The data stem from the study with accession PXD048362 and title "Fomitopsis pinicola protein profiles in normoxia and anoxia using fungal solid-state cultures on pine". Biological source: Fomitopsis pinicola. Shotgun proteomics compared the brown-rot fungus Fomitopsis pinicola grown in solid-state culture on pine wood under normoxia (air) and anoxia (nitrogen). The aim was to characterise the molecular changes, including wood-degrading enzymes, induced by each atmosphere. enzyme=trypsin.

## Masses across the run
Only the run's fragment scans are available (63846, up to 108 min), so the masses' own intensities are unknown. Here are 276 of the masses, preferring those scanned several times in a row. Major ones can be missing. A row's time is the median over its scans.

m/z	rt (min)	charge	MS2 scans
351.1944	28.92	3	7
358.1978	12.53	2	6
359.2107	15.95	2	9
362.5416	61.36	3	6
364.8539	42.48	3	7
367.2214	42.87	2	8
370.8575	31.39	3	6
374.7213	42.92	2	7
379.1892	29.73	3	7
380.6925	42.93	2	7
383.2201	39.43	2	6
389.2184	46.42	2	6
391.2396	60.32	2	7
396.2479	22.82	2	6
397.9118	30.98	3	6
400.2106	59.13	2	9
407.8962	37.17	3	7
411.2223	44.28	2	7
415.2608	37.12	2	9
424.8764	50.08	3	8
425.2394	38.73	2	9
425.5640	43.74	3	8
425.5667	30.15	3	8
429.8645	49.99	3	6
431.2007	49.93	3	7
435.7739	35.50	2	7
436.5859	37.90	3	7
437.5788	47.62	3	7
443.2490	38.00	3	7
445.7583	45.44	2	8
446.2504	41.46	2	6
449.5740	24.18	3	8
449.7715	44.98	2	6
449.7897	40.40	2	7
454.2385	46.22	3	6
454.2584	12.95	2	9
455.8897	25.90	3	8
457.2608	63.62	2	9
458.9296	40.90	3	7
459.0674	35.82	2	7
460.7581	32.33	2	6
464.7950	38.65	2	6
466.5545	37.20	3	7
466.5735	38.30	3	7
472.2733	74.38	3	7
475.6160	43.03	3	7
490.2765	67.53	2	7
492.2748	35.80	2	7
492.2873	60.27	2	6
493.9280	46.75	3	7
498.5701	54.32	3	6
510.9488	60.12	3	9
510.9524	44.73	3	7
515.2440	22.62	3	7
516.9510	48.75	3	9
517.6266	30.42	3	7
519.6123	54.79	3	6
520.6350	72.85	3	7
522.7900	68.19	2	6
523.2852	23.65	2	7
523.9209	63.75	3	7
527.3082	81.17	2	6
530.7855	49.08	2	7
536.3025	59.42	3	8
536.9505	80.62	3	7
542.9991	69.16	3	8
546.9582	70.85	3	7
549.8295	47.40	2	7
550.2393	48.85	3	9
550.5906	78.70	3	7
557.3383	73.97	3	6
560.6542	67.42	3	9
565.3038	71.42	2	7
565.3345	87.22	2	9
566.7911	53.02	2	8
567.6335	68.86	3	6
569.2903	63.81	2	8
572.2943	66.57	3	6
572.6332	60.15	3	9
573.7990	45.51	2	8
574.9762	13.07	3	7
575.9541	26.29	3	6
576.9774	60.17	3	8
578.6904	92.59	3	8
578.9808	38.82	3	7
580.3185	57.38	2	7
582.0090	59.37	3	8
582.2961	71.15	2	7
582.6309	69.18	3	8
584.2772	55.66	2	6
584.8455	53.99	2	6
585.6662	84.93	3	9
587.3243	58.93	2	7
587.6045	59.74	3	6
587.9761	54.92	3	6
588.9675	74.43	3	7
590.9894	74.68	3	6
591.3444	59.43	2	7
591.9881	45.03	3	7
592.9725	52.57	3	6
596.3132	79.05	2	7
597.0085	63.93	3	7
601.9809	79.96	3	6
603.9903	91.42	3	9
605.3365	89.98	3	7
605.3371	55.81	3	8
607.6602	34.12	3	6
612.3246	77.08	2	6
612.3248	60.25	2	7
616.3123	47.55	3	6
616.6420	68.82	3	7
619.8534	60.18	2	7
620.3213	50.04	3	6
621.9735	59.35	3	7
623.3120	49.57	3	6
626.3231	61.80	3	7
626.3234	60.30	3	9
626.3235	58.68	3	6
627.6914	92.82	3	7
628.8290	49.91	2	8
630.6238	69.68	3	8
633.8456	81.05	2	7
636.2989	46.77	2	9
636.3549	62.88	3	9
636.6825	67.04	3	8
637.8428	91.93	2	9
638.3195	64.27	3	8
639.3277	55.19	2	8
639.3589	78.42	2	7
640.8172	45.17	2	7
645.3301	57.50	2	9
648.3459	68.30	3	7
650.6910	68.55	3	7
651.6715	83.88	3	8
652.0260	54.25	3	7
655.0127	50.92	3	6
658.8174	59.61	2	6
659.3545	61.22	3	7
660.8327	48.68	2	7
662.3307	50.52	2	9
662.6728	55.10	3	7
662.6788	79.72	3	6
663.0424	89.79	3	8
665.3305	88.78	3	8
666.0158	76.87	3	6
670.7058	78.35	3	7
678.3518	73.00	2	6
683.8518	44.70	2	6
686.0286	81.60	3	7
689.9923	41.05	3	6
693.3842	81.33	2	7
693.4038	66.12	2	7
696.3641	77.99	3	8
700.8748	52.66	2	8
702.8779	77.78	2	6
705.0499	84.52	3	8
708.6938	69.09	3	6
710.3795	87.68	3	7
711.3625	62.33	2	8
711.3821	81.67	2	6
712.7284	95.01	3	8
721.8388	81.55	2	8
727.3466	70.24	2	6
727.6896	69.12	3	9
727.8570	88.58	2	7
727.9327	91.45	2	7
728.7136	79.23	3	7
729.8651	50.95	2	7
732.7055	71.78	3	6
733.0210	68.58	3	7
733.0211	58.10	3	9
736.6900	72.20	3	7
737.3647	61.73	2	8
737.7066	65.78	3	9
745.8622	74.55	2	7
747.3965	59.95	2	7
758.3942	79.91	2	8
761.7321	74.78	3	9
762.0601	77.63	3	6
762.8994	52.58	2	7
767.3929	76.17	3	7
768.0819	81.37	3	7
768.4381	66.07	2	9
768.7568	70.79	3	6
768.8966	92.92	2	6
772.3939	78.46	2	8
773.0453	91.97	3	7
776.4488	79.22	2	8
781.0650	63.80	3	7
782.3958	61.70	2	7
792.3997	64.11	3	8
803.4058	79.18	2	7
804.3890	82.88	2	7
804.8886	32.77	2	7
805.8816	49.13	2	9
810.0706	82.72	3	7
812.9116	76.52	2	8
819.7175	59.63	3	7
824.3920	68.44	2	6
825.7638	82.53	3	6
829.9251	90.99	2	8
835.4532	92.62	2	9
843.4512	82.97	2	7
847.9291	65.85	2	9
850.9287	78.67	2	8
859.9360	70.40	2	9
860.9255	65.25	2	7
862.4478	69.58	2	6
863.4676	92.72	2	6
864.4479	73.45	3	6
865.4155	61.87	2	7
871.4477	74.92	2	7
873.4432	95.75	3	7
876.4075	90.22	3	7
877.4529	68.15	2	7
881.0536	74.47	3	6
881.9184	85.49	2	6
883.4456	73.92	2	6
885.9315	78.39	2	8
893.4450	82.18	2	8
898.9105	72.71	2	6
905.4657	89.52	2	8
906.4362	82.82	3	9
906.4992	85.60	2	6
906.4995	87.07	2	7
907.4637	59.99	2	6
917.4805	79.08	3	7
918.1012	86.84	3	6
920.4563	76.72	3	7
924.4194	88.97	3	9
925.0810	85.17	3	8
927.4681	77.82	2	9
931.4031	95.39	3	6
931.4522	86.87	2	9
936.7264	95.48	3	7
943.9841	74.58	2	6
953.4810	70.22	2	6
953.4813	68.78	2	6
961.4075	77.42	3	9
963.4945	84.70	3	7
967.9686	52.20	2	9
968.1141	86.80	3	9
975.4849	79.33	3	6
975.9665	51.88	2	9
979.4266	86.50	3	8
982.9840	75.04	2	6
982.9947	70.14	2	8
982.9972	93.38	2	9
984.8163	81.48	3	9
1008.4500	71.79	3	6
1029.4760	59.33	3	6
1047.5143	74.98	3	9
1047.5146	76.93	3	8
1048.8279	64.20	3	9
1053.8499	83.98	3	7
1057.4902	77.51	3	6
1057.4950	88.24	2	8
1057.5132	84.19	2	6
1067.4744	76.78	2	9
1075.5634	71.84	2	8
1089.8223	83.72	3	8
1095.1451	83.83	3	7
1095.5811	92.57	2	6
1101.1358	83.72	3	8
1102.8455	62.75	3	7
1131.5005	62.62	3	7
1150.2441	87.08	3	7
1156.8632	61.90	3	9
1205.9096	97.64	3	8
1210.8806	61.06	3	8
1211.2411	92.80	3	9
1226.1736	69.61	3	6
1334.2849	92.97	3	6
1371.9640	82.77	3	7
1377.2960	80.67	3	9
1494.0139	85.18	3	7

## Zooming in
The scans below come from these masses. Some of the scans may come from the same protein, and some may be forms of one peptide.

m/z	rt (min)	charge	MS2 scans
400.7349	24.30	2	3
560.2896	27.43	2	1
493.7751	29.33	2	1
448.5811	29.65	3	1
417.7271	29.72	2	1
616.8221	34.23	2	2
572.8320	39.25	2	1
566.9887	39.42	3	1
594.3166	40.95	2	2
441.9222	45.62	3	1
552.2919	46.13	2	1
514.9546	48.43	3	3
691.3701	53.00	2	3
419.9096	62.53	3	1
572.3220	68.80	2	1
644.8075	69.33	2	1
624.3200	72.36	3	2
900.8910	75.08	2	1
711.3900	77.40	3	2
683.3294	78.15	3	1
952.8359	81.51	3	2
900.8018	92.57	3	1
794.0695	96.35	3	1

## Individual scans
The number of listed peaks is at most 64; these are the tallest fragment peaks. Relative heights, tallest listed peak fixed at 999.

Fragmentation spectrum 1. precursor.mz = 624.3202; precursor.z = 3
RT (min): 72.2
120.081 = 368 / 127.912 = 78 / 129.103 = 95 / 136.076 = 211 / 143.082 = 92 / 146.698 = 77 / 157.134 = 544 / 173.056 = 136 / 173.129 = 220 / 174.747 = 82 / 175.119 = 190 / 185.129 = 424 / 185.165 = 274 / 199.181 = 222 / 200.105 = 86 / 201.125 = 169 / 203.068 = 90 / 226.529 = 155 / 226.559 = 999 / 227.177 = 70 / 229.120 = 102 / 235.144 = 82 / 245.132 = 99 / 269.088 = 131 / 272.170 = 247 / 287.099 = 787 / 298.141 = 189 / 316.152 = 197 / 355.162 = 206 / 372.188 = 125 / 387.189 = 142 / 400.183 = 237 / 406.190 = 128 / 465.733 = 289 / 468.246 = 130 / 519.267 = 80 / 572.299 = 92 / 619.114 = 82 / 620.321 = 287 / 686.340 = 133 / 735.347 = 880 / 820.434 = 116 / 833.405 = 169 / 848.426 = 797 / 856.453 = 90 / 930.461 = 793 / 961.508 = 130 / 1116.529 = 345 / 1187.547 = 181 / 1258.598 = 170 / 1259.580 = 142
Candidate peptides:
#1 ALIDSIAAGEPFNYHPR (99%)
Source protein: dynamin GTPase (FOMPIDRAFT_1023297, S8FT84, Fomitopsis schrenkii)
Peak annotations: 120.081 [imm. F], 136.076 [imm. Y], 157.134 [a2+], 175.119 [y1+], 185.129 [b2+], 200.105 [AAG internal], 272.170 [y2+], 298.141 [IDS-H2O internal], 316.152 [IDS internal], 355.162 [AGEP internal], 387.189 [DSIA internal], 465.733 [y7++], 572.299 [y4+], 686.340 [y5+], 833.405 [y6+], 930.461 [y7+], 1116.529 [y9+], 1187.547 [y10+], 1258.598 [y11+]
Another precursor seems to contribute: DGNLLDTLC(cam)AR, charge 2, m/z 624.30; its peaks: 173.056 [b2+], 287.099 [b3+], 400.183 [b4+], 406.190 [y3+], 620.321 [y5+], 735.347 [y6+], 848.426 [y7+]

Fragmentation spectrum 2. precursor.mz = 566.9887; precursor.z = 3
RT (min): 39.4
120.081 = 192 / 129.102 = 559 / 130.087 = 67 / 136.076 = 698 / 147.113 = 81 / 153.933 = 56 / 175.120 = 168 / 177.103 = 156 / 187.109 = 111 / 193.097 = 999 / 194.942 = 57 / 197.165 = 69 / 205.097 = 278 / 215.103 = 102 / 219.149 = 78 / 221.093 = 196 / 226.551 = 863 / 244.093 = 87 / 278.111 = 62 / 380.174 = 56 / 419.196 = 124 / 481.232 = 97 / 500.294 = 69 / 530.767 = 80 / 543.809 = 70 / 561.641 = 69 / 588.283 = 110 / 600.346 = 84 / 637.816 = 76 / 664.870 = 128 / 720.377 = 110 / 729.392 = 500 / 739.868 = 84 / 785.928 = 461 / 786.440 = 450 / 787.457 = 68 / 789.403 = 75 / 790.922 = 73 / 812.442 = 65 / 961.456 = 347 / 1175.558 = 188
Candidate peptides:
#1 KLEELSGIIQEQRR (99%)
Source protein: 60S ribosomal protein L36 (FOMPIDRAFT_1022307, S8G045, Fomitopsis schrenkii)
Peak annotations: 175.120 [y1+], 500.294 [y8++], 543.809 [y9++], 600.346 [y10++], 664.870 [y11++], 720.377 [y12-H2O++], 729.392 [y12++], 785.928 [y13++], 812.442 [y6-NH3+]

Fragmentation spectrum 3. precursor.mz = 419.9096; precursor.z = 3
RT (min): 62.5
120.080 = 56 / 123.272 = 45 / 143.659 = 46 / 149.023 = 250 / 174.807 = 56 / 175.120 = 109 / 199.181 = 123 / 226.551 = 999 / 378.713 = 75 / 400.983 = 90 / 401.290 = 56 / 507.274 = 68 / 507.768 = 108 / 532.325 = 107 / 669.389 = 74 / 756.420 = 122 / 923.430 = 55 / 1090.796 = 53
Candidate peptides:
#1 LIQFSHMLLR (99%)
Source protein: dynamin GTPase (FOMPIDRAFT_1023297, S8FT84, Fomitopsis schrenkii)
Peak annotations: 120.080 [imm. F], 175.120 [y1+], 199.181 [a2+], 378.713 [y6++], 401.290 [y3+], 507.274 [y8-H2O++], 507.768 [y8-NH3++], 532.325 [y4+], 669.389 [y5+], 756.420 [y6+]

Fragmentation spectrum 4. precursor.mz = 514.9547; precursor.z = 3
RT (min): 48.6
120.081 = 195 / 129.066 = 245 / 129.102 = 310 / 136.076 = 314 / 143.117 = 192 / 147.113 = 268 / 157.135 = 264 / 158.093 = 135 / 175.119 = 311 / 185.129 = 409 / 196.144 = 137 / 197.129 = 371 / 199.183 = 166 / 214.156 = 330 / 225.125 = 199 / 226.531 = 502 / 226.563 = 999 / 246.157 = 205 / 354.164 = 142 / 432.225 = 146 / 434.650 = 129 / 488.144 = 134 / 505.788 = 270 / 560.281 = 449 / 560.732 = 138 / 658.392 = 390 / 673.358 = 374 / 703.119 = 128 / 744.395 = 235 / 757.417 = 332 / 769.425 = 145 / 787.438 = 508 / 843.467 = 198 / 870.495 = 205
Candidate peptides:
#1 KLEELSGIIQEQR (99%)
Source protein: 60S ribosomal protein L36 (FOMPIDRAFT_1022307, S8G045, Fomitopsis schrenkii)
Peak annotations: 158.093 [y1-NH3+], 175.119 [y1+], 432.225 [y3+], 560.281 [y4+], 673.358 [y5+], 757.417 [b7+], 769.425 [y6-NH3+], 843.467 [y7+], 870.495 [b8+]

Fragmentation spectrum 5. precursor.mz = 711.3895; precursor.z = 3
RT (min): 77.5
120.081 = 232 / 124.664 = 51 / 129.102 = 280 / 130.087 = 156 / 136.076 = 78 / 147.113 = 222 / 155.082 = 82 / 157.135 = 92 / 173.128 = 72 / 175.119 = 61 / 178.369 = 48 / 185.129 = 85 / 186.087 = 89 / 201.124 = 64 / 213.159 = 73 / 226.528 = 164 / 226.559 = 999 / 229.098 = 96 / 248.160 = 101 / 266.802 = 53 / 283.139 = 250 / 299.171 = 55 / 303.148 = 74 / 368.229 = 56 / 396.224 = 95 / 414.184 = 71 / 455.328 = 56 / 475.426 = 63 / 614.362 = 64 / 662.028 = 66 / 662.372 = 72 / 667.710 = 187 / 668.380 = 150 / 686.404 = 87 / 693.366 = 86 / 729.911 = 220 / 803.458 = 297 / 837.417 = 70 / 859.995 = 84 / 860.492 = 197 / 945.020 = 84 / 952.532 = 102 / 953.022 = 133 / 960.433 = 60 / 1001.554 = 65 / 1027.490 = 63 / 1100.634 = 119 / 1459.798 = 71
Candidate peptides:
#1 MPGQLFSGTLGLLRPSSAATK (90%)
Source protein: DIS3-like exonuclease 2 (FOMPIDRAFT_49092, S8G070, Fomitopsis schrenkii)
Peak annotations: 120.081 [imm. F], 129.102 [y1-H2O+], 130.087 [y1-NH3+], 147.113 [y1+], 229.098 [b2+], 248.160 [y2+], 283.139 [PGQ internal], 299.171 [GQL internal], 396.224 [PGQL internal], 414.184 [b4+], 667.710 [y20+++], 686.404 [y14++], 729.911 [y15++], 803.458 [y16++], 859.995 [y17++], 952.532 [y19++], 1100.634 [y11+]

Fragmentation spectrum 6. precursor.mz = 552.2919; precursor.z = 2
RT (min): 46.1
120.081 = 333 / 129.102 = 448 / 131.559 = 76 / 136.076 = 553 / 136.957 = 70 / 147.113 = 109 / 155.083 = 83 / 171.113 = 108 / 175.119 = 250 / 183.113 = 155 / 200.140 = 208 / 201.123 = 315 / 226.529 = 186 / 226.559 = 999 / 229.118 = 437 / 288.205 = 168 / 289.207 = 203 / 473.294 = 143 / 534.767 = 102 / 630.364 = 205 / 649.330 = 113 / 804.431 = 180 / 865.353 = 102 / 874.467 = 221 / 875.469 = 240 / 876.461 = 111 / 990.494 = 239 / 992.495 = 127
Candidate peptides:
#1 IDASSPAALMK (99%)
Source protein: DIS3-like exonuclease 2 (FOMPIDRAFT_49092, S8G070, Fomitopsis schrenkii)
Peak annotations: 129.102 [y1-H2O+], 147.113 [y1+], 201.123 [a2+], 229.118 [b2+], 630.364 [y6+], 804.431 [y8+], 875.469 [y9+], 990.494 [y10+]

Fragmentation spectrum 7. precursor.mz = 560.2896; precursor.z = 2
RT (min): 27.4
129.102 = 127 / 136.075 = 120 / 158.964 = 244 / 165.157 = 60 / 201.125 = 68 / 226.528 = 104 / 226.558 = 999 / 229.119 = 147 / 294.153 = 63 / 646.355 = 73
Candidate peptides:
#1 IDASSPAALM(ox)K (90%)
Source protein: DIS3-like exonuclease 2 (FOMPIDRAFT_49092, S8G070, Fomitopsis schrenkii)
Peak annotations: 129.102 [y1-H2O+], 201.125 [a2+], 229.119 [b2+], 294.153 [y2+], 646.355 [y6+]

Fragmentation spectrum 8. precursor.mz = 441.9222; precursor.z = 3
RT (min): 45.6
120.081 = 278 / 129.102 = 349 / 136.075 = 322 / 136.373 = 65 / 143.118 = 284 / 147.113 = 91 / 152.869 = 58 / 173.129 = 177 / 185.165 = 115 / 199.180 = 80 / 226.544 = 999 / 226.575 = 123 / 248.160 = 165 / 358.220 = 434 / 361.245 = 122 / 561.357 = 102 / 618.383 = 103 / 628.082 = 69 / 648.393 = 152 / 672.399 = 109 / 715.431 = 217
Candidate peptides:
#1 YKLEAASSLLTK (90%)
Source protein: dynamin GTPase (FOMPIDRAFT_1023297, S8FT84, Fomitopsis schrenkii)
Peak annotations: 129.102 [y1-H2O+], 136.075 [imm. Y], 147.113 [y1+], 248.160 [y2+], 361.245 [y3+], 561.357 [y5+], 648.393 [y6+]

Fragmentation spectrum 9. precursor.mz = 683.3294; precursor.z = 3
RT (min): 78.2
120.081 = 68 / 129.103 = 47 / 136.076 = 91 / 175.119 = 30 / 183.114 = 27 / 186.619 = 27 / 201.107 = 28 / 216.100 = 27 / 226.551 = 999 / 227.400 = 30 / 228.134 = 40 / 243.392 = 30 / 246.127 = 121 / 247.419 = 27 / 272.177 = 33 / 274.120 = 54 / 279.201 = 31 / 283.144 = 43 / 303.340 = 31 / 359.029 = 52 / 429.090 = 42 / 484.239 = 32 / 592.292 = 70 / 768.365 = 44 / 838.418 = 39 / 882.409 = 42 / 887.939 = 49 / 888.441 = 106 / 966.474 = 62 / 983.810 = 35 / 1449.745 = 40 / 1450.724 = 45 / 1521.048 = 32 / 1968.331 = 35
Candidate peptides:
#1 C(cam)LPPMPWSIPDHELEAR (90%)
Source protein: DIS3-like exonuclease 2 (FOMPIDRAFT_49092, S8G070, Fomitopsis schrenkii)
Peak annotations: 175.119 [y1+], 246.127 [a2+], 274.120 [b2+], 592.292 [y15+++], 882.409 [b7+], 887.939 [y15++], 966.474 [y8+], 1449.745 [y12+]

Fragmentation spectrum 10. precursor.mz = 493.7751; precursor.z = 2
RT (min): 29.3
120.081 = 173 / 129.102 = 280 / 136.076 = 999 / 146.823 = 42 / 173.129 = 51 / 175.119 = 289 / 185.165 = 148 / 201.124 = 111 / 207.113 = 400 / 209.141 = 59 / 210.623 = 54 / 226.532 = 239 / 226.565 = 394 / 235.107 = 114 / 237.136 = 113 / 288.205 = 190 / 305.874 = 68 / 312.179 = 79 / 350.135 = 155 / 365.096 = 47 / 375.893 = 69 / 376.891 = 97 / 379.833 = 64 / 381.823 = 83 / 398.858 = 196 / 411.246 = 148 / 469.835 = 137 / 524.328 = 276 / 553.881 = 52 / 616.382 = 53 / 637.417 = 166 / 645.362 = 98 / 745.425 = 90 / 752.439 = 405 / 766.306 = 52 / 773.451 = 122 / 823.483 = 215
Candidate peptides:
#1 YADILVHR (99%)
Source protein: DIS3-like exonuclease 2 (FOMPIDRAFT_49092, S8G070, Fomitopsis schrenkii)
Peak annotations: 136.076 [imm. Y], 175.119 [y1+], 207.113 [a2+], 209.141 [VH-CO internal], 235.107 [b2+], 237.136 [VH internal], 312.179 [y2+], 350.135 [b3+], 411.246 [y3+], 524.328 [y4+], 637.417 [y5+], 752.439 [y6+], 823.483 [y7+]

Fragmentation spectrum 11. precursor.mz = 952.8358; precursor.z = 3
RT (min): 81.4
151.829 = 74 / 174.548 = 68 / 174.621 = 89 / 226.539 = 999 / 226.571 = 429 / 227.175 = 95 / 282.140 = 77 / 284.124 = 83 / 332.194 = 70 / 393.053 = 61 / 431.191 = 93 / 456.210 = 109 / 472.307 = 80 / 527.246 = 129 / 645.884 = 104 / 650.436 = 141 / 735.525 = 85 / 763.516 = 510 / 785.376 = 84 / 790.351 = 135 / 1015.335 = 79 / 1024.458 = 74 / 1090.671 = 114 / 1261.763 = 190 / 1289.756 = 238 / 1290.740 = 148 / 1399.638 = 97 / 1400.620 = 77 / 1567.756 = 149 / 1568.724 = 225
Candidate peptides:
#1 RVPLIAIPTEQAPADFIQNSEAYANK (90%)
Source protein: DIS3-like exonuclease 2 (FOMPIDRAFT_49092, S8G070, Fomitopsis schrenkii)
Peak annotations: 284.124 [PAD internal], 332.194 [y3+], 431.191 [PADF internal], 456.210 [PTEQ internal], 472.307 [b9-H2O++], 527.246 [PTEQA internal], 650.436 [b6+], 735.525 [a7+], 763.516 [b7+], 1024.458 [y9+], 1090.671 [b10+], 1261.763 [a12+], 1289.756 [b12+], 1399.638 [y12+], 1567.756 [y14+]

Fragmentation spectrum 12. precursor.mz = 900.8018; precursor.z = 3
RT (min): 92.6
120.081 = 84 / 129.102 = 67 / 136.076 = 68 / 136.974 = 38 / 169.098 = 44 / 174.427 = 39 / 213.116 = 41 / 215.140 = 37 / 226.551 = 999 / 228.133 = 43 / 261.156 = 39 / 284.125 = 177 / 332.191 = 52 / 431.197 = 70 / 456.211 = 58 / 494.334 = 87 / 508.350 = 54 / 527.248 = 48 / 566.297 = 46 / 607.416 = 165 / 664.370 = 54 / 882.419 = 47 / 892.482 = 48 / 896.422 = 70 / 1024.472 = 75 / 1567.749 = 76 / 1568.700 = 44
Relative to scan 11, this peptide measures about 156.10 Da lighter. Recurring here: that scan's y3+, y9+ and y14+. Moved by the same mass: that scan's b6+ to 494.334 (b5+ here), b7+ to 607.416 (b6+ here).
Candidate peptides:
#1 VPLIAIPTEQAPADFIQNSEAYANK (90%)
Source protein: DIS3-like exonuclease 2 (FOMPIDRAFT_49092, S8G070, Fomitopsis schrenkii)
Peak annotations: 120.081 [imm. F], 129.102 [y1-H2O+], 136.076 [imm. Y], 261.156 [y2+], 284.125 [PAD internal], 332.191 [y3+], 431.197 [PADF internal], 456.211 [PTEQ internal], 494.334 [b5+], 508.350 [PLIAI internal], 527.248 [PTEQA internal], 566.297 [y5+], 607.416 [b6+], 896.422 [y8+], 1024.472 [y9+], 1567.749 [y14+]

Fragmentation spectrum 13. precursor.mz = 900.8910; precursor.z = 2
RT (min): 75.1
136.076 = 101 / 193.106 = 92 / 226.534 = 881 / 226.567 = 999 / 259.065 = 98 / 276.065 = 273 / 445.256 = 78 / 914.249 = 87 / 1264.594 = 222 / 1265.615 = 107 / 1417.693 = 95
Candidate peptides:
#1 DC(cam)NFPSEDFSENVLK (60%)
#2 none of these (40%)
Source protein: DIS3-like exonuclease 2 (FOMPIDRAFT_49092, S8G070, Fomitopsis schrenkii), if the peptide is right
Peak annotations: 276.065 [b2+], 1264.594 [y11+]

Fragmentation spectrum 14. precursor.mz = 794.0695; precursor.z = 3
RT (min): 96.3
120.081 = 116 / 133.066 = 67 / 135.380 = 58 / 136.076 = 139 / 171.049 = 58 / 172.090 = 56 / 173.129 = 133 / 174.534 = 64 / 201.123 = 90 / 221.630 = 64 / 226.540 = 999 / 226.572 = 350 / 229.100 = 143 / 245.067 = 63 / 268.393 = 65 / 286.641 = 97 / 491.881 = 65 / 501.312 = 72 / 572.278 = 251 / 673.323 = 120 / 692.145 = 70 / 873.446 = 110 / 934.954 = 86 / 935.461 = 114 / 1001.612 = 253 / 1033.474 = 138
Candidate peptides:
#1 AVPMLPPALSEQLC(cam)SLTPGQDR (60%)
#2 none of these (40%)
Source protein: DIS3-like exonuclease 2 (FOMPIDRAFT_49092, S8G070, Fomitopsis schrenkii), if the peptide is right
Peak annotations: 286.641 [y5++], 572.278 [y5+], 673.323 [y6+], 873.446 [y8+], 934.954 [y17++], 935.461 [y17++ isotope], 1033.474 [y9+]

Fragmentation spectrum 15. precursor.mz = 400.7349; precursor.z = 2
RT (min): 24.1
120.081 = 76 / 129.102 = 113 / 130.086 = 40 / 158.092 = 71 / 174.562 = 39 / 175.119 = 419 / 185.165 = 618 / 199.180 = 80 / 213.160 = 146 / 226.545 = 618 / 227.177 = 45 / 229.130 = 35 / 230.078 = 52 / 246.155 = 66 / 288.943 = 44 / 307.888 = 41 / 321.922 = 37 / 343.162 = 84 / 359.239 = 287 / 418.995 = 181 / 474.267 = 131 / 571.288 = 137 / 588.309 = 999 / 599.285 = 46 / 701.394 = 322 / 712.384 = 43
Candidate peptides:
#1 VLNDLAR (99%)
Source protein: DIS3-like exonuclease 2 (FOMPIDRAFT_49092, S8G070, Fomitopsis schrenkii)
Peak annotations: 158.092 [y1-NH3+], 175.119 [y1+], 185.165 [a2+], 213.160 [b2+], 229.130 [y2-NH3+], 230.078 [ND internal], 246.155 [y2+], 343.162 [LND internal], 359.239 [y3+], 474.267 [y4+], 571.288 [y5-NH3+], 588.309 [y5+], 701.394 [y6+]

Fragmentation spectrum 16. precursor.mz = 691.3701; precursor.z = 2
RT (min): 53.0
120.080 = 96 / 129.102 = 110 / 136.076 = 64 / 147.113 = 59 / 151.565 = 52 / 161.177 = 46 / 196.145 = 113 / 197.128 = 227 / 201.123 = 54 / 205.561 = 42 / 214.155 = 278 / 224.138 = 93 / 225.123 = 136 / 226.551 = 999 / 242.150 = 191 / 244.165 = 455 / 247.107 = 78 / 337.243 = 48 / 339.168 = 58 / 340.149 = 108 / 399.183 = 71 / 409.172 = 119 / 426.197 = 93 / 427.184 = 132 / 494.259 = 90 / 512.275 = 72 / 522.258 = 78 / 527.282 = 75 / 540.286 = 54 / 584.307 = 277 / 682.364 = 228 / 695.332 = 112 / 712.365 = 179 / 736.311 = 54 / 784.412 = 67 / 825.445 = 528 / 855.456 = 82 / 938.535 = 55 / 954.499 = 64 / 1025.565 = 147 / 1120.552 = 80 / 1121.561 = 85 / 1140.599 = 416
Candidate peptides:
#1 QLDSILQGGPEPK (99%)
Source protein: DIS3-like exonuclease 2 (FOMPIDRAFT_49092, S8G070, Fomitopsis schrenkii)
Peak annotations: 129.102 [y1-H2O+], 147.113 [y1+], 201.123 [SI internal], 214.155 [a2+], 224.138 [b2-H2O+], 225.123 [b2-NH3+], 242.150 [b2+], 244.165 [y2+], 339.168 [b3-H2O+], 340.149 [b3-NH3+], 426.197 [b4-H2O+], 427.184 [b4-NH3+], 527.282 [y5+], 584.307 [y6+], 682.364 [parent-H2O++], 695.332 [y7-NH3+], 712.365 [y7+], 825.445 [y8+], 855.456 [b8+], 938.535 [y9+], 1025.565 [y10+], 1120.552 [b11-H2O+], 1121.561 [b11-H2O+ isotope], 1140.599 [y11+]

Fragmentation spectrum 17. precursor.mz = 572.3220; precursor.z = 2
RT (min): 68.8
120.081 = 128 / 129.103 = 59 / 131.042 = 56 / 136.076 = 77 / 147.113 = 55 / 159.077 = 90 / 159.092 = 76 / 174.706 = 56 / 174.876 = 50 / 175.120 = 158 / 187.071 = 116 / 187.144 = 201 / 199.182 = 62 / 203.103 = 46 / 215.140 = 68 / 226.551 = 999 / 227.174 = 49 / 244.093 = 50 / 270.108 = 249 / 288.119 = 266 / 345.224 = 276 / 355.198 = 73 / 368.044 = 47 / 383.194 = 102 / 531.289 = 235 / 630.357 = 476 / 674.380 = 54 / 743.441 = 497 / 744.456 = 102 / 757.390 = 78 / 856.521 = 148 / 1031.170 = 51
Candidate peptides:
#1 DATLLVADGLR (99%)
Source protein: dynamin GTPase (FOMPIDRAFT_1023297, S8FT84, Fomitopsis schrenkii)
Peak annotations: 159.077 [a2+], 175.120 [y1+], 187.071 [b2+], 187.144 [TL-CO internal], 199.182 [LL-CO internal], 215.140 [TL internal], 227.174 [LL internal], 244.093 [ADG internal], 270.108 [b3-H2O+], 288.119 [b3+], 345.224 [y3+], 383.194 [b4-H2O+], 531.289 [y5+], 630.357 [y6+], 743.441 [y7+], 856.521 [y8+]

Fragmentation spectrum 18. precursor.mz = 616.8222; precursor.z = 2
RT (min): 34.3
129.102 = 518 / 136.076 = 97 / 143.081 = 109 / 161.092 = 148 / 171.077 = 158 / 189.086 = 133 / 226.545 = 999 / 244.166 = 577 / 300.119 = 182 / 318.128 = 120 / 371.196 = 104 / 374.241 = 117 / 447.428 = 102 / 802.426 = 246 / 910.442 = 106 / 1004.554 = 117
Candidate peptides:
#1 TSELSTIAADPK (90%)
Source protein: dynamin GTPase (FOMPIDRAFT_1023297, S8FT84, Fomitopsis schrenkii)
Peak annotations: 129.102 [y1-H2O+], 143.081 [AA internal], 161.092 [a2+], 171.077 [b2-H2O+], 189.086 [b2+], 244.166 [y2+], 300.119 [b3-H2O+], 318.128 [b3+], 802.426 [y8+]

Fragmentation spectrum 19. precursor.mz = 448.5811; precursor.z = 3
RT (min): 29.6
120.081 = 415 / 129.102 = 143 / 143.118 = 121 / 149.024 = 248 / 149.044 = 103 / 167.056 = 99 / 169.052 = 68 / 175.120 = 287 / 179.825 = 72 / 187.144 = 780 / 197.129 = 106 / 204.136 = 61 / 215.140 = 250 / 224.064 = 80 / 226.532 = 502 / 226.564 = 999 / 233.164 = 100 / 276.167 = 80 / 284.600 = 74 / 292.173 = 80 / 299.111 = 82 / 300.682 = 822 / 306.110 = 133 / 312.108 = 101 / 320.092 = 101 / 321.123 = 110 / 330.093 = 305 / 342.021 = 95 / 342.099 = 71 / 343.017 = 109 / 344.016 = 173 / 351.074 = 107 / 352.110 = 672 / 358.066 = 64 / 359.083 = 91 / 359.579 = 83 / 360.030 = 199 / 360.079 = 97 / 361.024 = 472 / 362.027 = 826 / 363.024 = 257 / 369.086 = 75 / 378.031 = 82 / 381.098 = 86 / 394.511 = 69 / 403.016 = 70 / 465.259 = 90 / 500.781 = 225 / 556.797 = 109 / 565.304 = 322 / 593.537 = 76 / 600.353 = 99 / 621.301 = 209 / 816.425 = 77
Candidate peptides:
#1 TLEAITDPTARR (99%)
Source protein: DIS3-like exonuclease 2 (FOMPIDRAFT_49092, S8G070, Fomitopsis schrenkii)
Peak annotations: 175.120 [y1+], 187.144 [a2+], 197.129 [b2-H2O+], 215.140 [b2+], 292.173 [y5-NH3++], 300.682 [y5++], 465.259 [y8++], 500.781 [y9++], 556.797 [y10-NH3++], 565.304 [y10++], 600.353 [y5+], 816.425 [y7+]

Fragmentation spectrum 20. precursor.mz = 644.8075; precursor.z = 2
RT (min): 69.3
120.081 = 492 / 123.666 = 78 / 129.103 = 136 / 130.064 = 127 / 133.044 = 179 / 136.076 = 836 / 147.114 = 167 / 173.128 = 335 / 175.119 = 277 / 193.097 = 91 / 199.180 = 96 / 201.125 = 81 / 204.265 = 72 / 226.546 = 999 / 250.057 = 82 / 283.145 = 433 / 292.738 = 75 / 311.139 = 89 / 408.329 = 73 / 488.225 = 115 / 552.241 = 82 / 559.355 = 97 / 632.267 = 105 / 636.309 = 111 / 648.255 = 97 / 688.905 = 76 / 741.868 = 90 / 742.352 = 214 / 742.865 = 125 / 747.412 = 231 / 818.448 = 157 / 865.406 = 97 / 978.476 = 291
Candidate peptides:
#1 YFC(cam)AGMLDIAK (99%)
Source protein: DIS3-like exonuclease 2 (FOMPIDRAFT_49092, S8G070, Fomitopsis schrenkii)
Peak annotations: 120.081 [imm. F], 129.103 [y1-H2O+], 133.044 [imm. C(cam)], 136.076 [imm. Y], 147.114 [y1+], 201.125 [y2-NH3+], 283.145 [a2+], 311.139 [b2+], 559.355 [y5+], 636.309 [parent-NH3++], 747.412 [y7+], 818.448 [y8+], 978.476 [y9+]

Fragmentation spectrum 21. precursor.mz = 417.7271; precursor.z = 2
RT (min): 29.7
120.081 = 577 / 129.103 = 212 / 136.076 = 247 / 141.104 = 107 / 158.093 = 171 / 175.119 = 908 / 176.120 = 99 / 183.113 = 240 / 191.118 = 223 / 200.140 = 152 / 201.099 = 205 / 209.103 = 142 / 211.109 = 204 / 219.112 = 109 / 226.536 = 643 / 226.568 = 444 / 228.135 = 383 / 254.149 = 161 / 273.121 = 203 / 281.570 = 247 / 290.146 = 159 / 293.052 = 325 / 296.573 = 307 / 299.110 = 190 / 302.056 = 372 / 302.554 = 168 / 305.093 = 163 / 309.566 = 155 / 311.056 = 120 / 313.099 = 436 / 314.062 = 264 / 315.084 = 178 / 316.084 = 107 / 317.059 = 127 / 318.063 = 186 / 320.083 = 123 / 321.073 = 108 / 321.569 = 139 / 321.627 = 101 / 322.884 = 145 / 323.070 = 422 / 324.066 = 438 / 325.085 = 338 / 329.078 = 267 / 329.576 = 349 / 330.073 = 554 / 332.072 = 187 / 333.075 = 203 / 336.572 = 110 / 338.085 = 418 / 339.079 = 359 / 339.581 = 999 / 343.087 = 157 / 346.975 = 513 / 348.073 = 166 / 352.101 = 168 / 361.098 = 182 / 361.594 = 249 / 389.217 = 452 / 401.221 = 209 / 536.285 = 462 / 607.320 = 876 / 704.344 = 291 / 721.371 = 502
Candidate peptides:
#1 LNAFVDR (99%)
Source protein: DIS3-like exonuclease 2 (FOMPIDRAFT_49092, S8G070, Fomitopsis schrenkii)
Peak annotations: 120.081 [imm. F], 158.093 [y1-NH3+], 175.119 [y1+], 176.120 [y1+ isotope], 200.140 [a2+], 211.109 [b2-NH3+], 228.135 [b2+], 273.121 [y2-NH3+], 290.146 [y2+], 389.217 [y3+], 536.285 [y4+], 607.320 [y5+], 704.344 [y6-NH3+], 721.371 [y6+]

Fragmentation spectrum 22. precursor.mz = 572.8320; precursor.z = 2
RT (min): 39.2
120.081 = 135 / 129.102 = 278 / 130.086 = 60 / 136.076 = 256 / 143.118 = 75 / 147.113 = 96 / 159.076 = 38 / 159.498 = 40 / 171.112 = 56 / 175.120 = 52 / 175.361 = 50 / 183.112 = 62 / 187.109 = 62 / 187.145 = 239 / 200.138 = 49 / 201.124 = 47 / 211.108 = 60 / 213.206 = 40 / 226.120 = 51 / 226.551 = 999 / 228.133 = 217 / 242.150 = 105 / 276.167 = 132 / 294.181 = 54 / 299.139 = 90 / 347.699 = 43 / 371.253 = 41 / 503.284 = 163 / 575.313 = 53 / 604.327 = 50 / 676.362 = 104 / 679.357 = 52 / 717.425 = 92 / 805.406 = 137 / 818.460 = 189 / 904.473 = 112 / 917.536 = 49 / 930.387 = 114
Candidate peptides:
#1 LNVTLTPSTAK (99%)
Source protein: ribose-phosphate diphosphokinase (FOMPIDRAFT_1138542, S8ETU2, Fomitopsis schrenkii)
Peak annotations: 129.102 [y1-H2O+], 130.086 [y1-NH3+], 147.113 [y1+], 200.138 [a2+], 201.124 [y2-NH3+], 211.108 [b2-NH3+], 228.133 [b2+], 503.284 [y5+], 604.327 [y6+], 717.425 [y7+], 818.460 [y8+], 917.536 [y9+]

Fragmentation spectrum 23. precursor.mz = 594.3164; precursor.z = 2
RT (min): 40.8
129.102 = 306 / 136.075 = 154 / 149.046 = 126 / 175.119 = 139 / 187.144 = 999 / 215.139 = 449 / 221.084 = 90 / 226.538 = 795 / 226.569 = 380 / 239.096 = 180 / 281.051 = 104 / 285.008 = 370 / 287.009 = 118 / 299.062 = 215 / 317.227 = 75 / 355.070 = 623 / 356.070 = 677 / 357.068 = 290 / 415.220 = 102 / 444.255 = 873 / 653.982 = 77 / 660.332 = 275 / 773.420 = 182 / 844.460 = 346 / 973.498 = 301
Compared with scan 19, this peptide measures about 156.10 Da lighter. Shared peaks include scan 19's b2+ and y1+. Moved by the same mass: scan 19's y5+ to 444.255 (y4+ here), y7+ to 660.332 (y6+ here).
Candidate peptides:
#1 TLEAITDPTAR (99%)
Source protein: DIS3-like exonuclease 2 (FOMPIDRAFT_49092, S8G070, Fomitopsis schrenkii)
Peak annotations: 175.119 [y1+], 187.144 [a2+], 215.139 [b2+], 415.220 [b4+], 444.255 [y4+], 660.332 [y6+], 773.420 [y7+], 844.460 [y8+], 973.498 [y9+]

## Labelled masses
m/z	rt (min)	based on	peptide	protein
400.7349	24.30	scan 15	VLNDLAR	DIS3-like exonuclease 2 (S8G070)
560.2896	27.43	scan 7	IDASSPAALM(ox)K	DIS3-like exonuclease 2 (S8G070)
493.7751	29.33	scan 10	YADILVHR	DIS3-like exonuclease 2 (S8G070)
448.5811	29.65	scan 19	TLEAITDPTARR	DIS3-like exonuclease 2 (S8G070)
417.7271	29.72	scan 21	LNAFVDR	DIS3-like exonuclease 2 (S8G070)
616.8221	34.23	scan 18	TSELSTIAADPK	dynamin GTPase (S8FT84)
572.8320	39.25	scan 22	LNVTLTPSTAK	ribose-phosphate diphosphokinase (S8ETU2)
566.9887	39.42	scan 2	KLEELSGIIQEQRR	60S ribosomal protein L36 (S8G045)
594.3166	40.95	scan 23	TLEAITDPTAR	DIS3-like exonuclease 2 (S8G070)
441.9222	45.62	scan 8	YKLEAASSLLTK	dynamin GTPase (S8FT84)
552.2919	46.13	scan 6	IDASSPAALMK	DIS3-like exonuclease 2 (S8G070)
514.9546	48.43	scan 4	KLEELSGIIQEQR	60S ribosomal protein L36 (S8G045)
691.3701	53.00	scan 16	QLDSILQGGPEPK	DIS3-like exonuclease 2 (S8G070)
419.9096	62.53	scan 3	LIQFSHMLLR	dynamin GTPase (S8FT84)
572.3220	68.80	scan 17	DATLLVADGLR	dynamin GTPase (S8FT84)
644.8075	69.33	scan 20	YFC(cam)AGMLDIAK	DIS3-like exonuclease 2 (S8G070)
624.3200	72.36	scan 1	ALIDSIAAGEPFNYHPR	dynamin GTPase (S8FT84)
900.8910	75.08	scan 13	DC(cam)NFPSEDFSENVLK (uncertain)	DIS3-like exonuclease 2 (S8G070), if the peptide is right
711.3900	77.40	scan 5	MPGQLFSGTLGLLRPSSAATK	DIS3-like exonuclease 2 (S8G070)
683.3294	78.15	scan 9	C(cam)LPPMPWSIPDHELEAR	DIS3-like exonuclease 2 (S8G070)
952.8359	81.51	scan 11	RVPLIAIPTEQAPADFIQNSEAYANK	DIS3-like exonuclease 2 (S8G070)
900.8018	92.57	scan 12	VPLIAIPTEQAPADFIQNSEAYANK	DIS3-like exonuclease 2 (S8G070)
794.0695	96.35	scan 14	AVPMLPPALSEQLC(cam)SLTPGQDR (uncertain)	DIS3-like exonuclease 2 (S8G070), if the peptide is right

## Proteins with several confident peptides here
- Scans 1, 3, 8, 17 and 18: 5 peptides of dynamin GTPase (FOMPIDRAFT_1023297, S8FT84, Fomitopsis schrenkii). These scans cover residues 589-600, 612-623, 629-656 and 661-670 of its 922 residues.
- Scans 2 and 4: 2 peptides of 60S ribosomal protein L36 (FOMPIDRAFT_1022307, S8G045, Fomitopsis schrenkii). These scans cover residues 85-98 of its 102 residues.
- Scans 5, 6, 7, 9, 10, 11, 12, 15, 16, 19, 20, 21 and 23: 12 peptides of DIS3-like exonuclease 2 (FOMPIDRAFT_49092, S8G070, Fomitopsis schrenkii). These scans cover residues 411-431, 467-492, 547-563, 717-723, 803-809, 817-839, 854-864 and 885-905 of its 1138 residues. Scans 13 and 14 may belong here too.